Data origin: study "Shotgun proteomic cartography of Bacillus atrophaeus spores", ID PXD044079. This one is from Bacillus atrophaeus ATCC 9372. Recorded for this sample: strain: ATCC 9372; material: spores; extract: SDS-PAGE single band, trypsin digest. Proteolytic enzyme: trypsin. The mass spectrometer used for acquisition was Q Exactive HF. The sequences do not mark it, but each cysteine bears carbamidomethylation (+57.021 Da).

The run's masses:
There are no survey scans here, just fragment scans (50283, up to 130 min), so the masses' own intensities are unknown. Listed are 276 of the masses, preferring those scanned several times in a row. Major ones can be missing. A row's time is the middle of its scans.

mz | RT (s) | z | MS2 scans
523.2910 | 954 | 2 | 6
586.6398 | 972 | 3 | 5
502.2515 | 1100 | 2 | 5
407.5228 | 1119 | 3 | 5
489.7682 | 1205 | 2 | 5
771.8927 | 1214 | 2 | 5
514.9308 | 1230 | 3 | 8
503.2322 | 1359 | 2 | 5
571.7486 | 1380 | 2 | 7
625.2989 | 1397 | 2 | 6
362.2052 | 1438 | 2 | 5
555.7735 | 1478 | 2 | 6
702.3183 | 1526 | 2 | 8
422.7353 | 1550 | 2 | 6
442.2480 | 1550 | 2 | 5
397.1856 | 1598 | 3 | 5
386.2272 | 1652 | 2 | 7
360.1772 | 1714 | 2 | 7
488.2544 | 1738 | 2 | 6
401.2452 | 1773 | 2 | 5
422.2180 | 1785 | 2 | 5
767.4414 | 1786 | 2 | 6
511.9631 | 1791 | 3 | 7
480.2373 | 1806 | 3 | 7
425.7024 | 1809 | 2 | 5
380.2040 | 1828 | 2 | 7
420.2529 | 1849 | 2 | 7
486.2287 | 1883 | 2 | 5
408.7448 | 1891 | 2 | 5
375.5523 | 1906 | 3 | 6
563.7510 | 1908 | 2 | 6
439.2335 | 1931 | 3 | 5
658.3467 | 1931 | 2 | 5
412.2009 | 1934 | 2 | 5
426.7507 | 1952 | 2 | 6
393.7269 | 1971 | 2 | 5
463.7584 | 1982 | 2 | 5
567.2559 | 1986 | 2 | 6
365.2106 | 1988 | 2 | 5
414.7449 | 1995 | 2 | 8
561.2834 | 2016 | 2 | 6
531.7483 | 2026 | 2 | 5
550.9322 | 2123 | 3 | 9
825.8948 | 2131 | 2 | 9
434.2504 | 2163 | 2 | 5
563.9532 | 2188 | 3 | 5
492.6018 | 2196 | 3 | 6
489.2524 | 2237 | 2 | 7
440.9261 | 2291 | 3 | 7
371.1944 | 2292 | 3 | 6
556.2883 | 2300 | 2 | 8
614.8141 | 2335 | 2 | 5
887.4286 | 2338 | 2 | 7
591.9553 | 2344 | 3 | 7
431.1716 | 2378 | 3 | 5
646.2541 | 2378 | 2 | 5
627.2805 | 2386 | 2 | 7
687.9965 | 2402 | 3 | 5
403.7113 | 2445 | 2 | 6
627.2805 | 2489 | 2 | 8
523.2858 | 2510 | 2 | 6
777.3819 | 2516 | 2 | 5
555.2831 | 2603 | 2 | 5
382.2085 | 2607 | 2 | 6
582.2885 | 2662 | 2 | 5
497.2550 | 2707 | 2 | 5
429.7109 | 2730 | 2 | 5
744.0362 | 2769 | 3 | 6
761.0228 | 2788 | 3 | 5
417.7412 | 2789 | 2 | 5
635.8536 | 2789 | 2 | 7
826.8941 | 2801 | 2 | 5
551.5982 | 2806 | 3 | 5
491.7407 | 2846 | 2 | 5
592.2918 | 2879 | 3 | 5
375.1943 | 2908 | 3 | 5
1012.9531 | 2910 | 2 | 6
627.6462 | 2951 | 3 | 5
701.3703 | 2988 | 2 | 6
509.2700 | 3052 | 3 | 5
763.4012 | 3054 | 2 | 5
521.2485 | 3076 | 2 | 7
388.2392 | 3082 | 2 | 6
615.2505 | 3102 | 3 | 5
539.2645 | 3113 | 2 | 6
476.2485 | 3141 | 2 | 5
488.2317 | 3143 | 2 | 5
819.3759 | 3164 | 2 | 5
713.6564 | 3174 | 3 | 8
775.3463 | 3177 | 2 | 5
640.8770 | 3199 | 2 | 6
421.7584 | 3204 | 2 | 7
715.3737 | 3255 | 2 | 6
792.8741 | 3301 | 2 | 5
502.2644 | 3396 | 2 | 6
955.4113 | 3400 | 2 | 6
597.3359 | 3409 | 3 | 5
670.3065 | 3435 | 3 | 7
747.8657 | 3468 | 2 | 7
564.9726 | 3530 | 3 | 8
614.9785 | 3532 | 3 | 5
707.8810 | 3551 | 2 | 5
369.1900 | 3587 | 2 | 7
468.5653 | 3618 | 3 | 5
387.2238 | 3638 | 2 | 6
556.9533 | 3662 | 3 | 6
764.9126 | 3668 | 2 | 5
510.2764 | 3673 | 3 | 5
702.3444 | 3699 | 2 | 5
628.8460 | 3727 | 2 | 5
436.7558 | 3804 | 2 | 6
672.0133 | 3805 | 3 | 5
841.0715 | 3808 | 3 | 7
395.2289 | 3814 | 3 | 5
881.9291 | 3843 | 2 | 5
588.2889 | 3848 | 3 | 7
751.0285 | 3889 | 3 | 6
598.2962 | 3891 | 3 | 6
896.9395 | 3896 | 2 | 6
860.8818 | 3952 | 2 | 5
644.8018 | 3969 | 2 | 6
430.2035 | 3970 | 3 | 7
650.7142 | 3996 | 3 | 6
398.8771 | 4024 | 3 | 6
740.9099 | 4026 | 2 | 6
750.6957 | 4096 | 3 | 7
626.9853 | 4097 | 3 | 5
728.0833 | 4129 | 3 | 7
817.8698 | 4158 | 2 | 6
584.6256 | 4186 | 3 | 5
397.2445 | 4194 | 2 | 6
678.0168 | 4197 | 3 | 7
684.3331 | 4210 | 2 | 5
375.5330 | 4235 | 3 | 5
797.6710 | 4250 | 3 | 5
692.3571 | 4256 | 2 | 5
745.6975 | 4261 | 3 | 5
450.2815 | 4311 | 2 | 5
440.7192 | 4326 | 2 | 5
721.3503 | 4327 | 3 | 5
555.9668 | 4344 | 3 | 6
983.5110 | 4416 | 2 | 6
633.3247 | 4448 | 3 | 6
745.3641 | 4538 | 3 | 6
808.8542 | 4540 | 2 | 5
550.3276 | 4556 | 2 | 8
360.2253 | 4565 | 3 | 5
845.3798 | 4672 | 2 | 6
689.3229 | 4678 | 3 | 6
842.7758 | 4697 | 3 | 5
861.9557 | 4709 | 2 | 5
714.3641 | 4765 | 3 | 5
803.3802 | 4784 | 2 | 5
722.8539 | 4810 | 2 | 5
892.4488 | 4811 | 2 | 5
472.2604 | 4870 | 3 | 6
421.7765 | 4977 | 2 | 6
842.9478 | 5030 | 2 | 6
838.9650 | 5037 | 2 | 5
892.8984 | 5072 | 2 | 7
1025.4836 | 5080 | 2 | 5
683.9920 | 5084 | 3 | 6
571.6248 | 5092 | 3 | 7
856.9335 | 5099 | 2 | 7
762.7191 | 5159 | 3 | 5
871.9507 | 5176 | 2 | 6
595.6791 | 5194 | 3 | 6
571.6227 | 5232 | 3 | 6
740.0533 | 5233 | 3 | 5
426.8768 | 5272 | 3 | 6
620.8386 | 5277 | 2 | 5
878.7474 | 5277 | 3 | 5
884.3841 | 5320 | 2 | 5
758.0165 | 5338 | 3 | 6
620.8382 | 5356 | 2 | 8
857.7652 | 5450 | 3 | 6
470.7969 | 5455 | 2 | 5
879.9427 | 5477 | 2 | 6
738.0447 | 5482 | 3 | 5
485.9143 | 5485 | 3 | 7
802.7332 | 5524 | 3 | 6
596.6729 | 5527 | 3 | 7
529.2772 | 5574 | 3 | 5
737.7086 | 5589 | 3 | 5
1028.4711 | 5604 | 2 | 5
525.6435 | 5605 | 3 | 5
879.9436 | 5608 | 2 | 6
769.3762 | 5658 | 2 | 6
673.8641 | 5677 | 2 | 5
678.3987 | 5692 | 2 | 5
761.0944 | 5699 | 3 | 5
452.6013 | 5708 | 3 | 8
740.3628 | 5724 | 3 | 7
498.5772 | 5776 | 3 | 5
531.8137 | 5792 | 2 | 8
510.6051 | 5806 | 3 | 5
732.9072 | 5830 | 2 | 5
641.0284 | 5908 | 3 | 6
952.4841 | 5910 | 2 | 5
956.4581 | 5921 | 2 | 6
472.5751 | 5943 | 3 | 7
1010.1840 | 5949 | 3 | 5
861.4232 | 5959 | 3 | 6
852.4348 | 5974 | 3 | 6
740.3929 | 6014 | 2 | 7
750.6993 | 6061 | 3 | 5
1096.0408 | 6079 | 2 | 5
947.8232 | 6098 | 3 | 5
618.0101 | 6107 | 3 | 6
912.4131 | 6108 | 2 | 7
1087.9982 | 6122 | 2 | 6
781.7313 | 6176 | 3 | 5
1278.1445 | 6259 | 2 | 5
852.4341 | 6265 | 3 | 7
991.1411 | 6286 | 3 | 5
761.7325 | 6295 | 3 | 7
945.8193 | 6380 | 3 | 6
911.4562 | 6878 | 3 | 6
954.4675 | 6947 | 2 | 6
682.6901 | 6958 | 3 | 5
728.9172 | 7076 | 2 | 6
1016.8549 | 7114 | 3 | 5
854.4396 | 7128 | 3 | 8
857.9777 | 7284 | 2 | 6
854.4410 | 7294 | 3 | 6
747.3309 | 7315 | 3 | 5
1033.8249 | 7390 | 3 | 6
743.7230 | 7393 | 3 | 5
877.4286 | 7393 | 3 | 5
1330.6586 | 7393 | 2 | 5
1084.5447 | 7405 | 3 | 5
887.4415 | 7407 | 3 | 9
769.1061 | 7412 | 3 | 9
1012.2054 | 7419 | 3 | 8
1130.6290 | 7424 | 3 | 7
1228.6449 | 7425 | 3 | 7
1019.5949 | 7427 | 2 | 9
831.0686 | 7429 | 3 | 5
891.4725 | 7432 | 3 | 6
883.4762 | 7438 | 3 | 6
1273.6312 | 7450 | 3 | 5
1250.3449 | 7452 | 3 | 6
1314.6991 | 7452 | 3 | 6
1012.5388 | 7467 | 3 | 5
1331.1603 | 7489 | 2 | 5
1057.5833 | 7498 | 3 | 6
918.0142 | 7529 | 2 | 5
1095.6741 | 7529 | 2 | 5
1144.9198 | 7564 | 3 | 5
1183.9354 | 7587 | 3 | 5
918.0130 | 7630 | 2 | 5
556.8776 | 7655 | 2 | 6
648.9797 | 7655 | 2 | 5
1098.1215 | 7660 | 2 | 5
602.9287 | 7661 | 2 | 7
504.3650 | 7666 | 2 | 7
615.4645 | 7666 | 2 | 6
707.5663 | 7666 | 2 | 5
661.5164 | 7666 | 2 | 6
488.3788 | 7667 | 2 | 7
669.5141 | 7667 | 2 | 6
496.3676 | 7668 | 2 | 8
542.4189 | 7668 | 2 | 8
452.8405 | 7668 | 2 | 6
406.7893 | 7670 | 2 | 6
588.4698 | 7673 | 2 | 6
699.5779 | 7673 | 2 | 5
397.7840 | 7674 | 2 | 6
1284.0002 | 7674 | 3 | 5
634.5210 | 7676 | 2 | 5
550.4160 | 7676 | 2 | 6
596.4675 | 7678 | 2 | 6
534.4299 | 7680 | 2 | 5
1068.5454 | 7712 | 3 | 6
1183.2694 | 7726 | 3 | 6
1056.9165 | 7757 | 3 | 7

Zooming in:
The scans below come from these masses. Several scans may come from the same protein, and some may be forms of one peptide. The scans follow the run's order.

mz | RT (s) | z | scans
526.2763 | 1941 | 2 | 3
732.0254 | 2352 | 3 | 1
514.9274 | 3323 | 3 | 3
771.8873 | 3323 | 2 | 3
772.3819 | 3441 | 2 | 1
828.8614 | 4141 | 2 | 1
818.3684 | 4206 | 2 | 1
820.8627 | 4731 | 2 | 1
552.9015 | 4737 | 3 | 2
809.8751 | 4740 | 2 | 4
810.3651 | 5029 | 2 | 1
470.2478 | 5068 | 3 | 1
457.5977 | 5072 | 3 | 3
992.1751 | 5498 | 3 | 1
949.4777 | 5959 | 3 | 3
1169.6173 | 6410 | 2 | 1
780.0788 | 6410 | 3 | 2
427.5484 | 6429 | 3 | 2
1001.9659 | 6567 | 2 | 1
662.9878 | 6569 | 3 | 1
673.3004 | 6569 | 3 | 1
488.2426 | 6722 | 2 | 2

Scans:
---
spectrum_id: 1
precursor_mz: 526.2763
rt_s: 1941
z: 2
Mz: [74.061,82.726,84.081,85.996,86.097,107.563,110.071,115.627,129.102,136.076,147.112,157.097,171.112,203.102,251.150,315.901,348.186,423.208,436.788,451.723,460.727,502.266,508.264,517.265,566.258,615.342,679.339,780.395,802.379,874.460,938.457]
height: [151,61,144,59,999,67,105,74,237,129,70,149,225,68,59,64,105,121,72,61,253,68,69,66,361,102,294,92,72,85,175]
Best candidate: IGTTLAM[+15.9949]NSK (prob. 0.99)
Source protein: Spore membrane component (BATR1942_09340, A0ABM5LYI6)
Annotated peaks: {"y1": 147.11, "y3": 348.19, "y5": 566.26, "y6": 679.34, "y7": 780.40, "y9": 938.46, "b2": 171.11, "y1-H2O": 129.10, "y6-CH4SO": 615.34, "y9-CH4SO": 874.46, "y9-H2O++": 460.73, "p-H2O++": 517.27, "int TT": 203.10, "imm(T)": 74.06, "imm(K-NH3)": 84.08, "imm(L/I)": 86.10}

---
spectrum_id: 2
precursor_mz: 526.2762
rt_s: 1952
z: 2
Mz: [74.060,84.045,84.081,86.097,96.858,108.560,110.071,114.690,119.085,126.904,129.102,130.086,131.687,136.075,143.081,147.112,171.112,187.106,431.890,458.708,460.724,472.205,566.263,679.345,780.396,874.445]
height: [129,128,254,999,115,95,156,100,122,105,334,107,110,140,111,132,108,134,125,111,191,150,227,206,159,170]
The same precursor as scan 1 and at about the same time. Shared peaks include that scan's b2, y1, y5, y6 and y7.
Best candidate: IGTTLAM[+15.9949]NSK (prob. 0.99)
Source protein: Spore membrane component (BATR1942_09340, A0ABM5LYI6)
Annotated peaks: {"y1": 147.11, "y5": 566.26, "y6": 679.35, "y7": 780.40, "b2": 171.11, "y1-H2O": 129.10, "y1-NH3": 130.09, "y9-H2O++": 460.72, "imm(T)": 74.06, "imm(K-NH3)": 84.08, "imm(L/I)": 86.10}

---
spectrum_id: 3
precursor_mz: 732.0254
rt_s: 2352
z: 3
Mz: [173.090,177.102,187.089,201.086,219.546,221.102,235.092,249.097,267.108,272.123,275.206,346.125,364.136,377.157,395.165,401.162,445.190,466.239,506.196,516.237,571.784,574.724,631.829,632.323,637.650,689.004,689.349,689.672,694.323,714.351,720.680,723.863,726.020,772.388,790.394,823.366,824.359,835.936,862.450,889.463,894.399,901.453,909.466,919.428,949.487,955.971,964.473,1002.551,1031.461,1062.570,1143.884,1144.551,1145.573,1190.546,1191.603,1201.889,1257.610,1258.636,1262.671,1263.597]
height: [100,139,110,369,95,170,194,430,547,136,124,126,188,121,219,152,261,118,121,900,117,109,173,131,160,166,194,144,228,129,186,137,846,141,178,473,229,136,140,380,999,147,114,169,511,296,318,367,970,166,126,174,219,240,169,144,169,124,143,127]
Best candidate: EHQEKDAVLLHAENNYQR (prob. 0.99)
Source protein: Spore membrane component (BATR1942_09340, A0ABM5LYI6)
Annotated peaks: {"y3": 466.24, "y5": 694.32, "y6": 823.37, "y7": 894.40, "y8": 1031.46, "y8++": 516.24, "y9": 1144.55, "y10": 1257.61, "y14++": 835.94, "y16++": 964.47, "y17+++": 689.00, "b2": 267.11, "b3": 395.17, "y16-NH3++": 955.97, "b2-H2O": 249.10, "b3-H2O": 377.16, "b4-H2O": 506.20, "b8-H2O": 919.43, "b10-H2O": 1145.57, "p-H2O+++": 726.02, "int AE-CO": 173.09, "int AE": 201.09}

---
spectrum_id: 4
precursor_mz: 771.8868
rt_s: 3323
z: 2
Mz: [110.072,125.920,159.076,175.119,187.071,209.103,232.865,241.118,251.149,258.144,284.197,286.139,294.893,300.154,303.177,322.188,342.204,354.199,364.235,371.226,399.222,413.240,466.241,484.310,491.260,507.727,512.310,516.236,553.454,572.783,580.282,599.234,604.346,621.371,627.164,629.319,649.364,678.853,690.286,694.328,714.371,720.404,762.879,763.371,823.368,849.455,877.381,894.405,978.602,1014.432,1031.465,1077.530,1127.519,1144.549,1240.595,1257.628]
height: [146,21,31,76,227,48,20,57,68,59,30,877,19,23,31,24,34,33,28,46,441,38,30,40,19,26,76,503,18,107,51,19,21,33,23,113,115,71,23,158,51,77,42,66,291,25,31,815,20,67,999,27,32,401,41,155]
Compared with scan 3, the neutral mass is about 651.30 Da lighter. Recurring here: that scan's y3, y5, y6, y7, y8, y8++, y9 and y10.
Best candidate: DAVLLHAENNYQR (prob. 0.99)
Source protein: Spore membrane component (BATR1942_09340, A0ABM5LYI6)
Annotated peaks: {"y1": 175.12, "y2": 303.18, "y3": 466.24, "y4": 580.28, "y5": 694.33, "y6": 823.37, "y7": 894.41, "y8": 1031.47, "y8++": 516.24, "y9": 1144.55, "y9++": 572.78, "y10": 1257.63, "y10++": 629.32, "y11++": 678.85, "y12++": 714.37, "b2": 187.07, "b3": 286.14, "b4": 399.22, "b5": 512.31, "b6": 649.36, "b7": 720.40, "b10": 1077.53, "b11": 1240.60, "y7-NH3": 877.38, "y8-NH3": 1014.43, "y8-NH3++": 507.73, "y9-NH3": 1127.52, "a2": 159.08, "a3": 258.14, "a4": 371.23, "a5": 484.31, "a6": 621.37, "p-H2O++": 762.88, "p-NH3++": 763.37, "int HA": 209.10, "int LH": 251.15, "int AVL": 284.20, "int LHA": 322.19, "int LLH": 364.24, "imm(H)": 110.07}

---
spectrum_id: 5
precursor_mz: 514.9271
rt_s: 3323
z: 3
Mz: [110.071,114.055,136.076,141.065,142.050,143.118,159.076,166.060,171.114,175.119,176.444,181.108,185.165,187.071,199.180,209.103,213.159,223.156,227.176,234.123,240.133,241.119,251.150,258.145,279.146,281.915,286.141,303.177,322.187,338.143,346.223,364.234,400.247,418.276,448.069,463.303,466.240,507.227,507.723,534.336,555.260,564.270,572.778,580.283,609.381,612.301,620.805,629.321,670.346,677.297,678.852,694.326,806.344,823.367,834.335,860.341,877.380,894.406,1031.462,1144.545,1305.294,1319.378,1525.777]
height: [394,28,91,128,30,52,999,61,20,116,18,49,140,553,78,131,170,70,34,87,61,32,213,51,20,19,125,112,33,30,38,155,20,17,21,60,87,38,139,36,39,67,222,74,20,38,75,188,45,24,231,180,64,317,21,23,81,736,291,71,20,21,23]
The same neutral mass as scan 4, at another charge and at about the same time. The peaks in common include that scan's y5, y6, y7, y8, y9, y9++, y10++ and y11++.
Best candidate: DAVLLHAENNYQR (prob. 0.99)
Source protein: Spore membrane component (BATR1942_09340, A0ABM5LYI6)
Annotated peaks: {"y1": 175.12, "y2": 303.18, "y3": 466.24, "y4": 580.28, "y5": 694.33, "y6": 823.37, "y7": 894.41, "y8": 1031.46, "y9": 1144.55, "y9++": 572.78, "y10++": 629.32, "y11++": 678.85, "b2": 187.07, "b3": 286.14, "b11++": 620.81, "y5-NH3": 677.30, "y6-NH3": 806.34, "y7-NH3": 877.38, "y8-H2O++": 507.23, "y8-NH3++": 507.72, "y9-NH3++": 564.27, "y11-NH3++": 670.35, "a2": 159.08, "a3": 258.15, "int AV-CO": 143.12, "int AV": 171.11, "int HA-CO": 181.11, "int VL-CO": 185.17, "int LL-CO": 199.18, "int HA": 209.10, "int VL": 213.16, "int LH-CO": 223.16, "int LL": 227.18, "int LH": 251.15, "int LHA": 322.19, "int HAE": 338.14, "int LLH": 364.23, "int VLLH": 463.30, "imm(H)": 110.07, "imm(Y)": 136.08}

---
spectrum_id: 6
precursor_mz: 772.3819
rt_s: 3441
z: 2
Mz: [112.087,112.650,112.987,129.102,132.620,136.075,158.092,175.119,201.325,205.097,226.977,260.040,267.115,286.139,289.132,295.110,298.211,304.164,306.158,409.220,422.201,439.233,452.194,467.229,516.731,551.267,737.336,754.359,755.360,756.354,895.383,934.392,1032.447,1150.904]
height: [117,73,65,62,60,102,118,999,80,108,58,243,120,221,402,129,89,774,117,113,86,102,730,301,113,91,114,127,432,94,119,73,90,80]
Relative to scan 5, this peptide measures about 0.99 Da heavier. Recurring here: scan 5's b3 and y1. Moved by the same mass: that scan's y2 to 304.16, y3 to 467.23, y7 to 895.38, y8 to 1032.45.
Best candidate: DAVLLHAENNYQ[+0.9840]R (prob. 0.80) / DAVLLHAEN[+0.9840]NYQR (prob. 0.10) / DAVLLHAENN[+0.9840]YQR (prob. 0.05)
Same sequence; the site is what is uncertain.
Source protein: Spore membrane component (BATR1942_09340, A0ABM5LYI6)
Annotated peaks, taking the likeliest candidate: {"y1": 175.12, "y2": 304.16, "y3": 467.23, "y7": 895.38, "y8": 1032.45, "y8++": 516.73, "b3": 286.14, "y1-NH3": 158.09, "imm(R-NH3)": 112.09, "imm(Y)": 136.08}

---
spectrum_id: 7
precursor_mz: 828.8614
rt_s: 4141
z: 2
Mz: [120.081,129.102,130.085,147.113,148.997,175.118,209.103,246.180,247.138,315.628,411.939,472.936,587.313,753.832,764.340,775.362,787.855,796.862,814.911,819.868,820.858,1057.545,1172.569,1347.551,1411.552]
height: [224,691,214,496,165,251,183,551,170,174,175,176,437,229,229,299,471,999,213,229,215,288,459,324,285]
Best candidate: EM[+15.9949]GSYALNNYTEVK, carrying a sodium ion in place of a proton (+21.982 Da) at an undetermined site (prob. 0.40)
Source protein: Aldehyde dehydrogenase (BATR1942_08325, A0ABM5LXD2), if the peptide is right
Annotated peaks: {"y1": 147.11, "y2": 246.18, "y6": 775.36, "y13++": 764.34, "b12": 1411.55, "y1-H2O": 129.10, "y1-NH3": 130.09, "b12-CH4SO": 1347.55, "p-CH4SO++": 796.86, "p-H2O++": 819.87}

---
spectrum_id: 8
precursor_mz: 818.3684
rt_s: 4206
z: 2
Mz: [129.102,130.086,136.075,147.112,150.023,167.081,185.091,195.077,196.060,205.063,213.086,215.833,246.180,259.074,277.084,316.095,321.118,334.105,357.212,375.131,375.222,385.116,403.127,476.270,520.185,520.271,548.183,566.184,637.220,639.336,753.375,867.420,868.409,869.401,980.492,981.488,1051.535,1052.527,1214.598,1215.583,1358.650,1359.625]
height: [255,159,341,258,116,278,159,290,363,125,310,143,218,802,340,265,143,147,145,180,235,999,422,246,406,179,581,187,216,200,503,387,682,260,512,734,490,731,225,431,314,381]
Best candidate: EM[+15.9949]GSYALN[+0.9840]NYTEVK (prob. 0.60) / EM[+15.9949]GSYALNNYTEVK selected as M+1 (prob. 0.35)
Either deamidation, or the instrument picked a heavier isotope.
Source protein: Aldehyde dehydrogenase (BATR1942_08325, A0ABM5LXD2)
Annotated peaks, taking the likeliest candidate: {"y1": 147.11, "y2": 246.18, "y3": 375.22, "y4": 476.27, "y5": 639.34, "y6": 753.38, "y7": 868.41, "y8": 981.49, "y9": 1052.53, "y10": 1215.58, "y12": 1359.63, "b2": 277.08, "b3": 334.11, "y1-H2O": 129.10, "y1-NH3": 130.09, "y3-H2O": 357.21, "b2-CH4SO": 213.09, "b2-H2O": 259.07, "b3-H2O": 316.10, "b4-H2O": 403.13, "b5-H2O": 566.18, "b6-H2O": 637.22, "int M[+15.9949]G": 205.06, "imm(Y)": 136.08}

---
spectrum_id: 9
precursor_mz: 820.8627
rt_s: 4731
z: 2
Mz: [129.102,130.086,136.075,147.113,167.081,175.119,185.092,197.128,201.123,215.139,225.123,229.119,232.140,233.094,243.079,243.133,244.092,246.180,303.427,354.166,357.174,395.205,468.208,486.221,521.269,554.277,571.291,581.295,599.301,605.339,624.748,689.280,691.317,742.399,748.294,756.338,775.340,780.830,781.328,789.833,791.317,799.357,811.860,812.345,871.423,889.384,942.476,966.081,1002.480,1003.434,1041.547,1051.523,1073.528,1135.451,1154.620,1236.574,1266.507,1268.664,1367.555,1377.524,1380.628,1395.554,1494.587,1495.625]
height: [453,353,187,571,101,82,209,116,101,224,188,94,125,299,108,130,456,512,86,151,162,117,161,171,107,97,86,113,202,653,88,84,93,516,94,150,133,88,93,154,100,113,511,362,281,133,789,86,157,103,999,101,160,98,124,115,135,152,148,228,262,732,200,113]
Best candidate: EMGSYALNNYTEVK + a sodium ion in place of a proton (+21.982 Da) (site open) (prob. 0.90)
Source protein: Aldehyde dehydrogenase (BATR1942_08325, A0ABM5LXD2)
Annotated peaks: {"y1": 147.11, "y2": 246.18, "y8": 1002.48, "y9": 1073.53, "y10": 1236.57, "y12": 1380.63, "y13++": 756.34, "b12": 1395.55, "y1-H2O": 129.10, "y1-NH3": 130.09, "b2-H2O": 243.08, "b12-H2O": 1377.52, "a2": 233.09, "a12": 1367.56, "p-H2O++": 811.86, "p-NH3++": 812.35, "imm(Y)": 136.08}

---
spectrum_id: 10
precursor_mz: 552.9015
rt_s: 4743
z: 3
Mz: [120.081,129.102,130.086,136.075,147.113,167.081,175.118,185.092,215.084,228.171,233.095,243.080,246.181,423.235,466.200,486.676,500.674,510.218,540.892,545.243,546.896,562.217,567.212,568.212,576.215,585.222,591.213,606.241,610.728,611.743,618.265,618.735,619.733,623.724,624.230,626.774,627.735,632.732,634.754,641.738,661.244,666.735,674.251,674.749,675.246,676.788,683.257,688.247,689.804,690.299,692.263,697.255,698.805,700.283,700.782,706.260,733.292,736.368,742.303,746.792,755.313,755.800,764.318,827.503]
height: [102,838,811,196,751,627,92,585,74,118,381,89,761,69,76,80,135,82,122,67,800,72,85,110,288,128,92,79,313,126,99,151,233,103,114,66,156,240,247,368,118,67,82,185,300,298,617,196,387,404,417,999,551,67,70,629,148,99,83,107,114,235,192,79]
Best candidate: EMGSYALNNYTEVK + a calcium ion in place of two protons (+37.947 Da) (site open) (prob. 0.40)
Source protein: Aldehyde dehydrogenase (BATR1942_08325, A0ABM5LXD2), if the peptide is right
Annotated peaks: {"y1": 147.11, "y2": 246.18, "y9++": 545.24, "y10++": 626.77, "y12++": 698.81, "y13++": 764.32, "b5": 568.21, "y1-H2O": 129.10, "y1-NH3": 130.09, "y2-H2O": 228.17, "y10-NH3++": 618.27, "y12-H2O++": 689.80, "y12-NH3++": 690.30, "y13-H2O++": 755.31, "y13-NH3++": 755.80, "b2-H2O": 243.08, "a2": 233.10, "p-H2O+++": 546.90, "imm(Y)": 136.08}

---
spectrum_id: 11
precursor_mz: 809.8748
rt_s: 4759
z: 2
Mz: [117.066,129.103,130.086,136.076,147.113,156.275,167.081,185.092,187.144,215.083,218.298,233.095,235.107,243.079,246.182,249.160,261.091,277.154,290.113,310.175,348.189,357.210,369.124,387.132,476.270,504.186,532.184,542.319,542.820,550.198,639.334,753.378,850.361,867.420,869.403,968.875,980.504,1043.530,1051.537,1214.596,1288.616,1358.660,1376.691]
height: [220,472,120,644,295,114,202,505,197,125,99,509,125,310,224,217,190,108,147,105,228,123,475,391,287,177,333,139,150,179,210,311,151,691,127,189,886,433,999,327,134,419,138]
Relative to scan 9, this peptide measures about 21.98 Da lighter. Recurring here: that scan's y1 and y2. Shifted by that mass: scan 9's y8 to 980.50, y9 to 1051.54, y10 to 1214.60, y12 to 1358.66.
Best candidate: EMGSYALNNYTEVK (prob. 0.99)
Source protein: Aldehyde dehydrogenase (BATR1942_08325, A0ABM5LXD2)
Annotated peaks: {"y1": 147.11, "y2": 246.18, "y4": 476.27, "y5": 639.33, "y6": 753.38, "y7": 867.42, "y8": 980.50, "y9": 1051.54, "y10": 1214.60, "y12": 1358.66, "b2": 261.09, "y1-H2O": 129.10, "y1-NH3": 130.09, "y3-H2O": 357.21, "b2-H2O": 243.08, "b4-H2O": 387.13, "b5-H2O": 550.20, "a2": 233.10, "int YA": 235.11, "imm(Y)": 136.08}

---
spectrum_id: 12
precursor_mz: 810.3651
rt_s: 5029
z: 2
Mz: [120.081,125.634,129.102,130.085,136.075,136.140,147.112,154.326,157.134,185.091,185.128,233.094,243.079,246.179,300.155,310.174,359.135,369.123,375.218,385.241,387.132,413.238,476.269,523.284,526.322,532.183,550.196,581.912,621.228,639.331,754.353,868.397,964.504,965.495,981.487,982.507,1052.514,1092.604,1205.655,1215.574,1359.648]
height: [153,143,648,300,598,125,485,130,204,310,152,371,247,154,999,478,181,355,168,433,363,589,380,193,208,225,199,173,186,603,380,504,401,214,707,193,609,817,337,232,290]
Compared with scan 11, this peptide measures about 0.98 Da heavier. The peaks in common include that scan's y1, y2, y4 and y5. Moved by the same mass: that scan's y6 to 754.35, y7 to 868.40, y8 to 981.49, y9 to 1052.51, y10 to 1215.57.
Best candidate: EMGSYALNN[+0.9840]YTEVK (prob. 0.95)
Source protein: Aldehyde dehydrogenase (BATR1942_08325, A0ABM5LXD2)
Annotated peaks: {"y1": 147.11, "y2": 246.18, "y3": 375.22, "y4": 476.27, "y5": 639.33, "y6": 754.35, "y7": 868.40, "y8": 981.49, "y9": 1052.51, "y10": 1215.57, "y12": 1359.65, "y1-H2O": 129.10, "y1-NH3": 130.09, "b2-H2O": 243.08, "b4-H2O": 387.13, "b5-H2O": 550.20, "b6-H2O": 621.23, "a2": 233.09, "int AL-CO": 157.13, "int AL": 185.13, "imm(Y)": 136.08}

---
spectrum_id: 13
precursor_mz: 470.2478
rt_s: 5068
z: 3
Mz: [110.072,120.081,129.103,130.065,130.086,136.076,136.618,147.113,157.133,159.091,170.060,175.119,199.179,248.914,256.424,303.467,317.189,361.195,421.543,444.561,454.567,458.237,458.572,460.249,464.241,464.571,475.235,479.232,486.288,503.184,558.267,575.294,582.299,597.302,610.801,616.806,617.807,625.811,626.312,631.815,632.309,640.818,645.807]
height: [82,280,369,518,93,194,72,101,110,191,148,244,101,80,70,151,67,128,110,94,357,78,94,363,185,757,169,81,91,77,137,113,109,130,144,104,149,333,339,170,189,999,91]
Best candidate: none found

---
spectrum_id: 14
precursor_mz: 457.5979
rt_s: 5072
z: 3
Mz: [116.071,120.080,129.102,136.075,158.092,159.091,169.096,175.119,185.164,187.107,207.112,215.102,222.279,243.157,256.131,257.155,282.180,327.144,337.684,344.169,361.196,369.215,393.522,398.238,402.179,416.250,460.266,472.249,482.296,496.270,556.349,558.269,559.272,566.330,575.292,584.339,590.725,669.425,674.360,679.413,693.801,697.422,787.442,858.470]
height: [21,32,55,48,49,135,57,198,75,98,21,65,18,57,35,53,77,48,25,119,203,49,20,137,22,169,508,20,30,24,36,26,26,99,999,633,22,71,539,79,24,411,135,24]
Best candidate: KSLSPALVDVWR (prob. 0.99)
Source protein: Spore membrane component (BATR1942_09340, A0ABM5LYI6)
Annotated peaks: {"y1": 175.12, "y2": 361.20, "y3": 460.27, "y4": 575.29, "y5": 674.36, "y5++": 337.68, "y6": 787.44, "b4": 416.25, "b5++": 257.16, "b6": 584.34, "b7": 697.42, "y1-NH3": 158.09, "y2-NH3": 344.17, "y4-NH3": 558.27, "b4-H2O": 398.24, "b5-NH3": 496.27, "b6-H2O": 566.33, "b7-H2O": 679.41, "a7": 669.43, "int PA": 169.10, "int VD-CO": 187.11, "int VD": 215.10, "int SPA": 256.13, "int PAL": 282.18, "int LSPA": 369.22, "imm(W)": 159.09}

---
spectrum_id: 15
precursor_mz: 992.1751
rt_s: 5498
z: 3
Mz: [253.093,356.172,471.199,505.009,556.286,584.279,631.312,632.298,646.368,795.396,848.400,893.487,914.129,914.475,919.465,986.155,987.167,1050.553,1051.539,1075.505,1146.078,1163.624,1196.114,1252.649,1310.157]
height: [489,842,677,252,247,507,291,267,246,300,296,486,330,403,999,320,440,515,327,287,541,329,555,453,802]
Best candidate: AFHDLTYQVDQLHDKIGTTLAMNSKK (prob. 0.90)
Source protein: Spore membrane component (BATR1942_09340, A0ABM5LYI6)
Annotated peaks: {"y10": 1050.55, "y11": 1163.62, "y12++": 646.37, "y21++": 1196.11, "y22++": 1252.65, "y23++": 1310.16, "y24+++": 919.47, "b3": 356.17, "b4": 471.20, "b5": 584.28, "b7": 848.40, "b9": 1075.51, "a5": 556.29, "p-H2O+++": 986.16, "int HD": 253.09}

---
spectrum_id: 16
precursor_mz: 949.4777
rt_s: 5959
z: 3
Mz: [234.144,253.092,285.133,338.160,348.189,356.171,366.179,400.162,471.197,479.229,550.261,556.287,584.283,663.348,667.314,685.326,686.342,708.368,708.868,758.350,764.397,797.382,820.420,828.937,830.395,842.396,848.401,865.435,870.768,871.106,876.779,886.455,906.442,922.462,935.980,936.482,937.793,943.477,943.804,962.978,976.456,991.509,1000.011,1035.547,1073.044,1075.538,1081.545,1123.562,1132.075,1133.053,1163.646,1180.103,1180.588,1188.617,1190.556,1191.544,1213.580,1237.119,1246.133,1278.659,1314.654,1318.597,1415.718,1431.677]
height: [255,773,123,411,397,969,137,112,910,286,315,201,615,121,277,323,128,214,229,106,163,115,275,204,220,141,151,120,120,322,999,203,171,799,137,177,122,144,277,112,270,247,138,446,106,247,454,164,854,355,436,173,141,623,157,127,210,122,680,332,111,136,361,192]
Compared with scan 15, this peptide measures about 128.09 Da lighter. Recurring here: that scan's b3, b4, b5 and b7. Moved by the same mass, divided by the ion's charge: scan 15's y10 to 922.46 (y9 here), y11 to 1035.55 (y10 here), y21++ to 1132.08 (y20++ here), y22++ to 1188.62 (y21++ here), y23++ to 1246.13 (y22++ here).
Best candidate: AFHDLTYQVDQLHDKIGTTLAMNSK (prob. 0.99)
Source protein: Spore membrane component (BATR1942_09340, A0ABM5LYI6)
Annotated peaks: {"y2": 234.14, "y3": 348.19, "y4": 479.23, "y5": 550.26, "y6": 663.35, "y7": 764.40, "y8": 865.44, "y9": 922.46, "y10": 1035.55, "y11": 1163.65, "y12": 1278.66, "y13": 1415.72, "y13++": 708.37, "y15++": 828.94, "y16++": 886.46, "y17++": 935.98, "y18++": 1000.01, "y19++": 1081.55, "y20++": 1132.08, "y21++": 1188.62, "y22++": 1246.13, "y23++": 1314.65, "b3": 356.17, "b4": 471.20, "b5": 584.28, "b6": 685.33, "b7": 848.40, "b8": 976.46, "b9": 1075.54, "b10": 1190.56, "b11": 1318.60, "b12": 1431.68, "b14++": 842.40, "b15++": 906.44, "b16++": 962.98, "b17++": 991.51, "y15-NH3++": 820.42, "y19-NH3++": 1073.04, "y20-NH3++": 1123.56, "y21-NH3++": 1180.10, "y22-H2O++": 1237.12, "b3-H2O": 338.16, "b6-H2O": 667.31, "b7-H2O": 830.40, "a5": 556.29, "p-H2O+++": 943.48, "p-NH3+++": 943.80, "int HD": 253.09, "int FH": 285.13, "int HDL": 366.18, "int FHD": 400.16, "y13++ iso1": 708.87, "y17++ iso1": 936.48}

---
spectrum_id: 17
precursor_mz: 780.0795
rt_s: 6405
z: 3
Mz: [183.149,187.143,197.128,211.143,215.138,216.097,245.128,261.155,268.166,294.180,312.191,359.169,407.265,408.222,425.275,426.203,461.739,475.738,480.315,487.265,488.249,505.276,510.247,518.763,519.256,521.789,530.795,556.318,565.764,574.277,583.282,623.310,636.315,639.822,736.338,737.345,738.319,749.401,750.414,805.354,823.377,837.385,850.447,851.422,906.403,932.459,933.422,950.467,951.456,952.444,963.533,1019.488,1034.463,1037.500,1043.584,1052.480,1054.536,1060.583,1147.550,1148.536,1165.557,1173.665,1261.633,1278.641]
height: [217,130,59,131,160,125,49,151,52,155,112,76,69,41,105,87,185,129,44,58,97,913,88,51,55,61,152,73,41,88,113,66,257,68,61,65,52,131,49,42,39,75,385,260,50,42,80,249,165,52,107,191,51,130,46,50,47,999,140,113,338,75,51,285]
Best candidate: ITAEAHNNVSQLPLTLMPFNK (prob. 0.99)
Source protein: Spore membrane component (BATR1942_09340, A0ABM5LYI6)
Annotated peaks: {"y2": 261.16, "y3": 408.22, "y4": 505.28, "y5": 636.32, "y6": 749.40, "y7": 850.45, "y8": 963.53, "y9": 1060.58, "y9++": 530.80, "y10": 1173.67, "b2": 215.14, "b6": 623.31, "b8++": 426.20, "b9": 950.47, "b9++": 475.74, "b10": 1037.50, "b10++": 519.26, "b11": 1165.56, "b11++": 583.28, "b12": 1278.64, "b12++": 639.82, "y4-H2O": 487.27, "y4-NH3": 488.25, "y9-H2O++": 521.79, "b2-H2O": 197.13, "b3-H2O": 268.17, "b9-H2O": 932.46, "b10-H2O": 1019.49, "b10-H2O++": 510.25, "b11-H2O": 1147.55, "b11-NH3": 1148.54, "b11-H2O++": 574.28, "a2": 187.14, "int LP-CO": 183.15, "int LP": 211.14, "int SQ": 216.10, "int PF": 245.13, "int PLT-H2O": 294.18, "int PLT": 312.19, "int PFN": 359.17, "int LPLT": 425.28, "int PLTLM": 556.32}

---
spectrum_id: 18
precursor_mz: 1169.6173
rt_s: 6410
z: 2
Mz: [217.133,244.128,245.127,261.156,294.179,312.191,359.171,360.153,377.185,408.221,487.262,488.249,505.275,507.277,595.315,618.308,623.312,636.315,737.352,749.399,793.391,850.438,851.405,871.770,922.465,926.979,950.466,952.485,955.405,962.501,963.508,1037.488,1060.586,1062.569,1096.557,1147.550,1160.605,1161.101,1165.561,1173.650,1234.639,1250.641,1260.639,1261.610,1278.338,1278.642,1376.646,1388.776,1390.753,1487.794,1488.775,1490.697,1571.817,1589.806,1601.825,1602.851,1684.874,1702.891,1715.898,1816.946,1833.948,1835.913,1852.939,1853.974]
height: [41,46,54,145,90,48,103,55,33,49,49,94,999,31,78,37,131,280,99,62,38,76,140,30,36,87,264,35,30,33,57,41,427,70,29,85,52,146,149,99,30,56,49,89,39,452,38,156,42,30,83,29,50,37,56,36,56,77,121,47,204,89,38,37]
Same neutral mass as scan 17, in a different charge state and at about the same time. The peaks in common include that scan's y2, y3, y4, y5, y6, y7, y9 and y10.
Best candidate: ITAEAHNNVSQLPLTLMPFNK (prob. 0.99)
Source protein: Spore membrane component (BATR1942_09340, A0ABM5LYI6)
Annotated peaks: {"y2": 261.16, "y3": 408.22, "y4": 505.28, "y5": 636.32, "y6": 749.40, "y7": 850.44, "y9": 1060.59, "y10": 1173.65, "y12": 1388.78, "y15": 1715.90, "y16": 1852.94, "y16++": 926.98, "y17++": 962.50, "y19++": 1062.57, "b6": 623.31, "b7": 737.35, "b8": 851.41, "b9": 950.47, "b10": 1037.49, "b11": 1165.56, "b12": 1278.64, "b14": 1488.78, "b15": 1589.81, "b16": 1702.89, "b17": 1833.95, "b20++": 1096.56, "y2-NH3": 244.13, "y4-H2O": 487.26, "y4-NH3": 488.25, "y16-NH3": 1835.91, "b11-H2O": 1147.55, "b12-H2O": 1260.64, "b12-NH3": 1261.61, "b15-H2O": 1571.82, "b16-H2O": 1684.87, "b17-NH3": 1816.95, "a6": 595.32, "a9": 922.47, "a12": 1250.64, "p-H2O++": 1160.61, "p-NH3++": 1161.10, "int PF-CO": 217.13, "int PF": 245.13, "int PLT-H2O": 294.18, "int PLT": 312.19, "int PFN": 359.17}

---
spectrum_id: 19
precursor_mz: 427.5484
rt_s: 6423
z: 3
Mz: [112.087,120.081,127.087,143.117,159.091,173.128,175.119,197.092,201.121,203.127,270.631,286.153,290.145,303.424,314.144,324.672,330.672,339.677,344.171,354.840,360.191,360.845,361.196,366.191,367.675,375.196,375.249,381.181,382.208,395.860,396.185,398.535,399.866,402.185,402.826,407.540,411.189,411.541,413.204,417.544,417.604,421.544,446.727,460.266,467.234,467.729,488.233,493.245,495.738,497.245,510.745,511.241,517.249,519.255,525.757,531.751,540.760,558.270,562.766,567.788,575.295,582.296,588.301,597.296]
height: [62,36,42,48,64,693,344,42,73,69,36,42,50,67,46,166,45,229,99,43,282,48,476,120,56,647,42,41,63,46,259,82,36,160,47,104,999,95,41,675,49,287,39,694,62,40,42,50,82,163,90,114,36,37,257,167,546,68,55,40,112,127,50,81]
Compared with scan 14, the neutral mass is about 90.15 Da lighter. Shared peaks include that scan's y1, y2 and y3.
Best candidate: SLSPALVDVWR, carrying a calcium ion in place of two protons (+37.947 Da) at an undetermined site (prob. 0.90)
Source protein: Spore membrane component (BATR1942_09340, A0ABM5LYI6)
Annotated peaks: {"y1": 175.12, "y2": 361.20, "y3": 460.27, "y6++": 413.20, "y8++": 497.25, "y9++": 540.76, "y9+++": 360.85, "y10++": 597.30, "y10+++": 398.54, "b2": 201.12, "y2-NH3": 344.17, "y8-H2O++": 488.23, "y9-H2O++": 531.75, "y10-H2O++": 588.30, "a2": 173.13, "p-H2O+++": 421.54, "imm(R-NH3)": 112.09, "imm(W)": 159.09}

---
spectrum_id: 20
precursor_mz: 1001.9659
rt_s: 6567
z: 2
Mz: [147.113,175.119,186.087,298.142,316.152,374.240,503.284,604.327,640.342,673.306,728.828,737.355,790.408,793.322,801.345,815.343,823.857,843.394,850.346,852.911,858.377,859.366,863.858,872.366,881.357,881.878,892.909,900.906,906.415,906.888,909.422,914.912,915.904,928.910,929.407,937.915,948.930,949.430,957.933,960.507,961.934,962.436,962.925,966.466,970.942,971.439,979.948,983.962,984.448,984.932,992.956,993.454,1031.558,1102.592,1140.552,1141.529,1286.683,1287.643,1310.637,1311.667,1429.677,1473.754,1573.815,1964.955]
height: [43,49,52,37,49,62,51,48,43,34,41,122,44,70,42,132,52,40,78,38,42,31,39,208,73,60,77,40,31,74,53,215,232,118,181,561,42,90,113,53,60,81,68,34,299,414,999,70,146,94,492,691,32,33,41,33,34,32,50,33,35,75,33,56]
Best candidate: no peptide assigned

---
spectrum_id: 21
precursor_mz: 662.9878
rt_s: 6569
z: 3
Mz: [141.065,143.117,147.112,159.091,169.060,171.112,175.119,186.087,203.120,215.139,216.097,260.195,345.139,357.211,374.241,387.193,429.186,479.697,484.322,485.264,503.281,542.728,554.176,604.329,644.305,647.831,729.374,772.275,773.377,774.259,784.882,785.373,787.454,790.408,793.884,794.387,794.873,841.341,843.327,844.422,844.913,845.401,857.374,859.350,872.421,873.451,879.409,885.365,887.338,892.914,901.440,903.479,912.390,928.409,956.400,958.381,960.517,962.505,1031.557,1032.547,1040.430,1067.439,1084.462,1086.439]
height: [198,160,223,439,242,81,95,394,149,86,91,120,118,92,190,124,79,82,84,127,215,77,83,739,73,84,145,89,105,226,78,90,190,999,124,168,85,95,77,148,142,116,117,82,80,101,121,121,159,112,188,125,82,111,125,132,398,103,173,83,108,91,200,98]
Best candidate: no confident match

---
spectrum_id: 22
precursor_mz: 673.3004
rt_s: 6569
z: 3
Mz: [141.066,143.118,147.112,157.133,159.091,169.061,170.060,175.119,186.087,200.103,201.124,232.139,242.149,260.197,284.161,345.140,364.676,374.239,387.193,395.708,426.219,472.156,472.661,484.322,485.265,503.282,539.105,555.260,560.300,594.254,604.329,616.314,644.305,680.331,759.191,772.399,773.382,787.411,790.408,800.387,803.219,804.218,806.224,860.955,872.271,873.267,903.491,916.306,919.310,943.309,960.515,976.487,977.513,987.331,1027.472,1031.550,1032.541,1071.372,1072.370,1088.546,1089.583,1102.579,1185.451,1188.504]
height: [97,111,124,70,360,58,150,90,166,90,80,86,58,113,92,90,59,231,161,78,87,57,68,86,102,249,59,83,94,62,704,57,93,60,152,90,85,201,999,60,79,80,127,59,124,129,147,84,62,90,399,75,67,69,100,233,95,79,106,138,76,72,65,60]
Best candidate: ANNTEYGLAAGLWTENLK + an iron(III) ion in place of three protons (+52.911 Da) (site open) (prob. 0.90)
Source protein: Aldehyde dehydrogenase (BATR1942_08325, A0ABM5LXD2)
Annotated peaks: {"y1": 147.11, "y2": 260.20, "y3": 374.24, "y4": 503.28, "y5": 604.33, "y6": 790.41, "y6++": 395.71, "y7": 903.49, "y8": 960.52, "y9": 1031.55, "y10": 1102.58, "b2": 186.09, "b7": 803.22, "b8": 916.31, "b9": 987.33, "y6-H2O": 772.40, "y6-NH3": 773.38, "y6-NH3++": 387.19, "b2-NH3": 169.06, "int AAG": 200.10, "int GLA": 242.15, "int TEN": 345.14, "imm(W)": 159.09, "b7 iso1": 804.22}

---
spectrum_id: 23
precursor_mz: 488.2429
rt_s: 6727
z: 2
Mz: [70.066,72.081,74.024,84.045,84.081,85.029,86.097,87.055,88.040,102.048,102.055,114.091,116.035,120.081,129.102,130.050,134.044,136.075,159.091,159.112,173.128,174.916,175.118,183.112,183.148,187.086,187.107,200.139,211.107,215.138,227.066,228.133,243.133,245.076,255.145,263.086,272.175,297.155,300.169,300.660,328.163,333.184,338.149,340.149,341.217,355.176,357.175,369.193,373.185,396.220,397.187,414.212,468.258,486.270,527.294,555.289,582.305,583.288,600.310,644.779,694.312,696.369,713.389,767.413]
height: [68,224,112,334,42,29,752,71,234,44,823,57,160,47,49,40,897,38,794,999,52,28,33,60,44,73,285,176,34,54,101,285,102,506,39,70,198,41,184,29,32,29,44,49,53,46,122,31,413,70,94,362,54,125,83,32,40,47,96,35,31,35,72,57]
Best candidate: SVWINLED (prob. 0.99)
Source protein: Aldehyde dehydrogenase (BATR1942_08325, A0ABM5LXD2)
Annotated peaks: {"y1": 134.04, "y2": 263.09, "b2": 187.11, "b3": 373.19, "b4": 486.27, "b5": 600.31, "b6": 713.39, "y1-H2O": 116.04, "y2-H2O": 245.08, "b3-H2O": 355.18, "b4-H2O": 468.26, "b5-H2O": 582.31, "b5-NH3": 583.29, "b6-NH3": 696.37, "a2": 159.11, "int IN-CO": 200.14, "int LE-CO": 215.14, "int IN": 228.13, "int LE": 243.13, "int WI-CO": 272.18, "int WI": 300.17, "int INL": 341.22, "int NLE": 357.18, "int WIN": 414.21, "int WINL": 527.29, "imm(V)": 72.08, "imm(E-H2O)": 84.05, "imm(L/I)": 86.10, "imm(N)": 87.06, "imm(D)": 88.04, "imm(E)": 102.06, "imm(W)": 159.09}

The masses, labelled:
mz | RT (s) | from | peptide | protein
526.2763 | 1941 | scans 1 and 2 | IGTTLAM[+15.9949]NSK | Spore membrane component (A0ABM5LYI6)
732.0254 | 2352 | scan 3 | EHQEKDAVLLHAENNYQR | Spore membrane component (A0ABM5LYI6)
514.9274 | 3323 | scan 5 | DAVLLHAENNYQR | Spore membrane component (A0ABM5LYI6)
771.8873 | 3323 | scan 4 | DAVLLHAENNYQR | Spore membrane component (A0ABM5LYI6)
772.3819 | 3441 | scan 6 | DAVLLHAENNYQ[+0.9840]R (site uncertain) | Spore membrane component (A0ABM5LYI6)
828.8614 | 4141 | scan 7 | EM[+15.9949]GSYALNNYTEVK, carrying a sodium ion in place of a proton (+21.982 Da) at an undetermined site (only a guess) | Aldehyde dehydrogenase (A0ABM5LXD2), if the peptide is right
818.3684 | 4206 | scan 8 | EM[+15.9949]GSYALN[+0.9840]NYTEVK (uncertain) | Aldehyde dehydrogenase (A0ABM5LXD2)
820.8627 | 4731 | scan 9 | EMGSYALNNYTEVK with a sodium ion in place of a proton (+21.982 Da); the site is not settled | Aldehyde dehydrogenase (A0ABM5LXD2)
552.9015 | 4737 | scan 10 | EMGSYALNNYTEVK with a calcium ion in place of two protons (+37.947 Da) (unlocalised) (only a guess) | Aldehyde dehydrogenase (A0ABM5LXD2), if the peptide is right
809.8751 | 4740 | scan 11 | EMGSYALNNYTEVK | Aldehyde dehydrogenase (A0ABM5LXD2)
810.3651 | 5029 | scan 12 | EMGSYALNN[+0.9840]YTEVK | Aldehyde dehydrogenase (A0ABM5LXD2)
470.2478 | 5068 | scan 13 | unlabelled | -
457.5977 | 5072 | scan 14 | KSLSPALVDVWR | Spore membrane component (A0ABM5LYI6)
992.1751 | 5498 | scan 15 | AFHDLTYQVDQLHDKIGTTLAMNSKK | Spore membrane component (A0ABM5LYI6)
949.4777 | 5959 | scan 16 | AFHDLTYQVDQLHDKIGTTLAMNSK | Spore membrane component (A0ABM5LYI6)
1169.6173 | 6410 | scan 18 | ITAEAHNNVSQLPLTLMPFNK | Spore membrane component (A0ABM5LYI6)
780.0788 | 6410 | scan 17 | ITAEAHNNVSQLPLTLMPFNK | Spore membrane component (A0ABM5LYI6)
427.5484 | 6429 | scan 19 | SLSPALVDVWR, carrying a calcium ion in place of two protons (+37.947 Da) at an undetermined site | Spore membrane component (A0ABM5LYI6)
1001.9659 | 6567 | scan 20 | unlabelled | -
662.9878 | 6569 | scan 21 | unlabelled | -
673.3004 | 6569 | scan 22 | ANNTEYGLAAGLWTENLK and an iron(III) ion in place of three protons (+52.911 Da), position not fixed by the fragments | Aldehyde dehydrogenase (A0ABM5LXD2)
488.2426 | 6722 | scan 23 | SVWINLED | Aldehyde dehydrogenase (A0ABM5LXD2)

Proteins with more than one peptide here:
- Scans 1, 2, 3, 4, 5, 6, 14, 15, 16, 17, 18 and 19: 8 peptides of Spore membrane component (BATR1942_09340, A0ABM5LYI6). These scans cover residues 24-99 of its 449 residues.
- Scans 8, 9, 11, 12, 22 and 23: 3 peptides of Aldehyde dehydrogenase (BATR1942_08325, A0ABM5LXD2). These scans cover residues 418-435 and 474-495 of its 495 residues. Scans 7 and 10 may belong here too.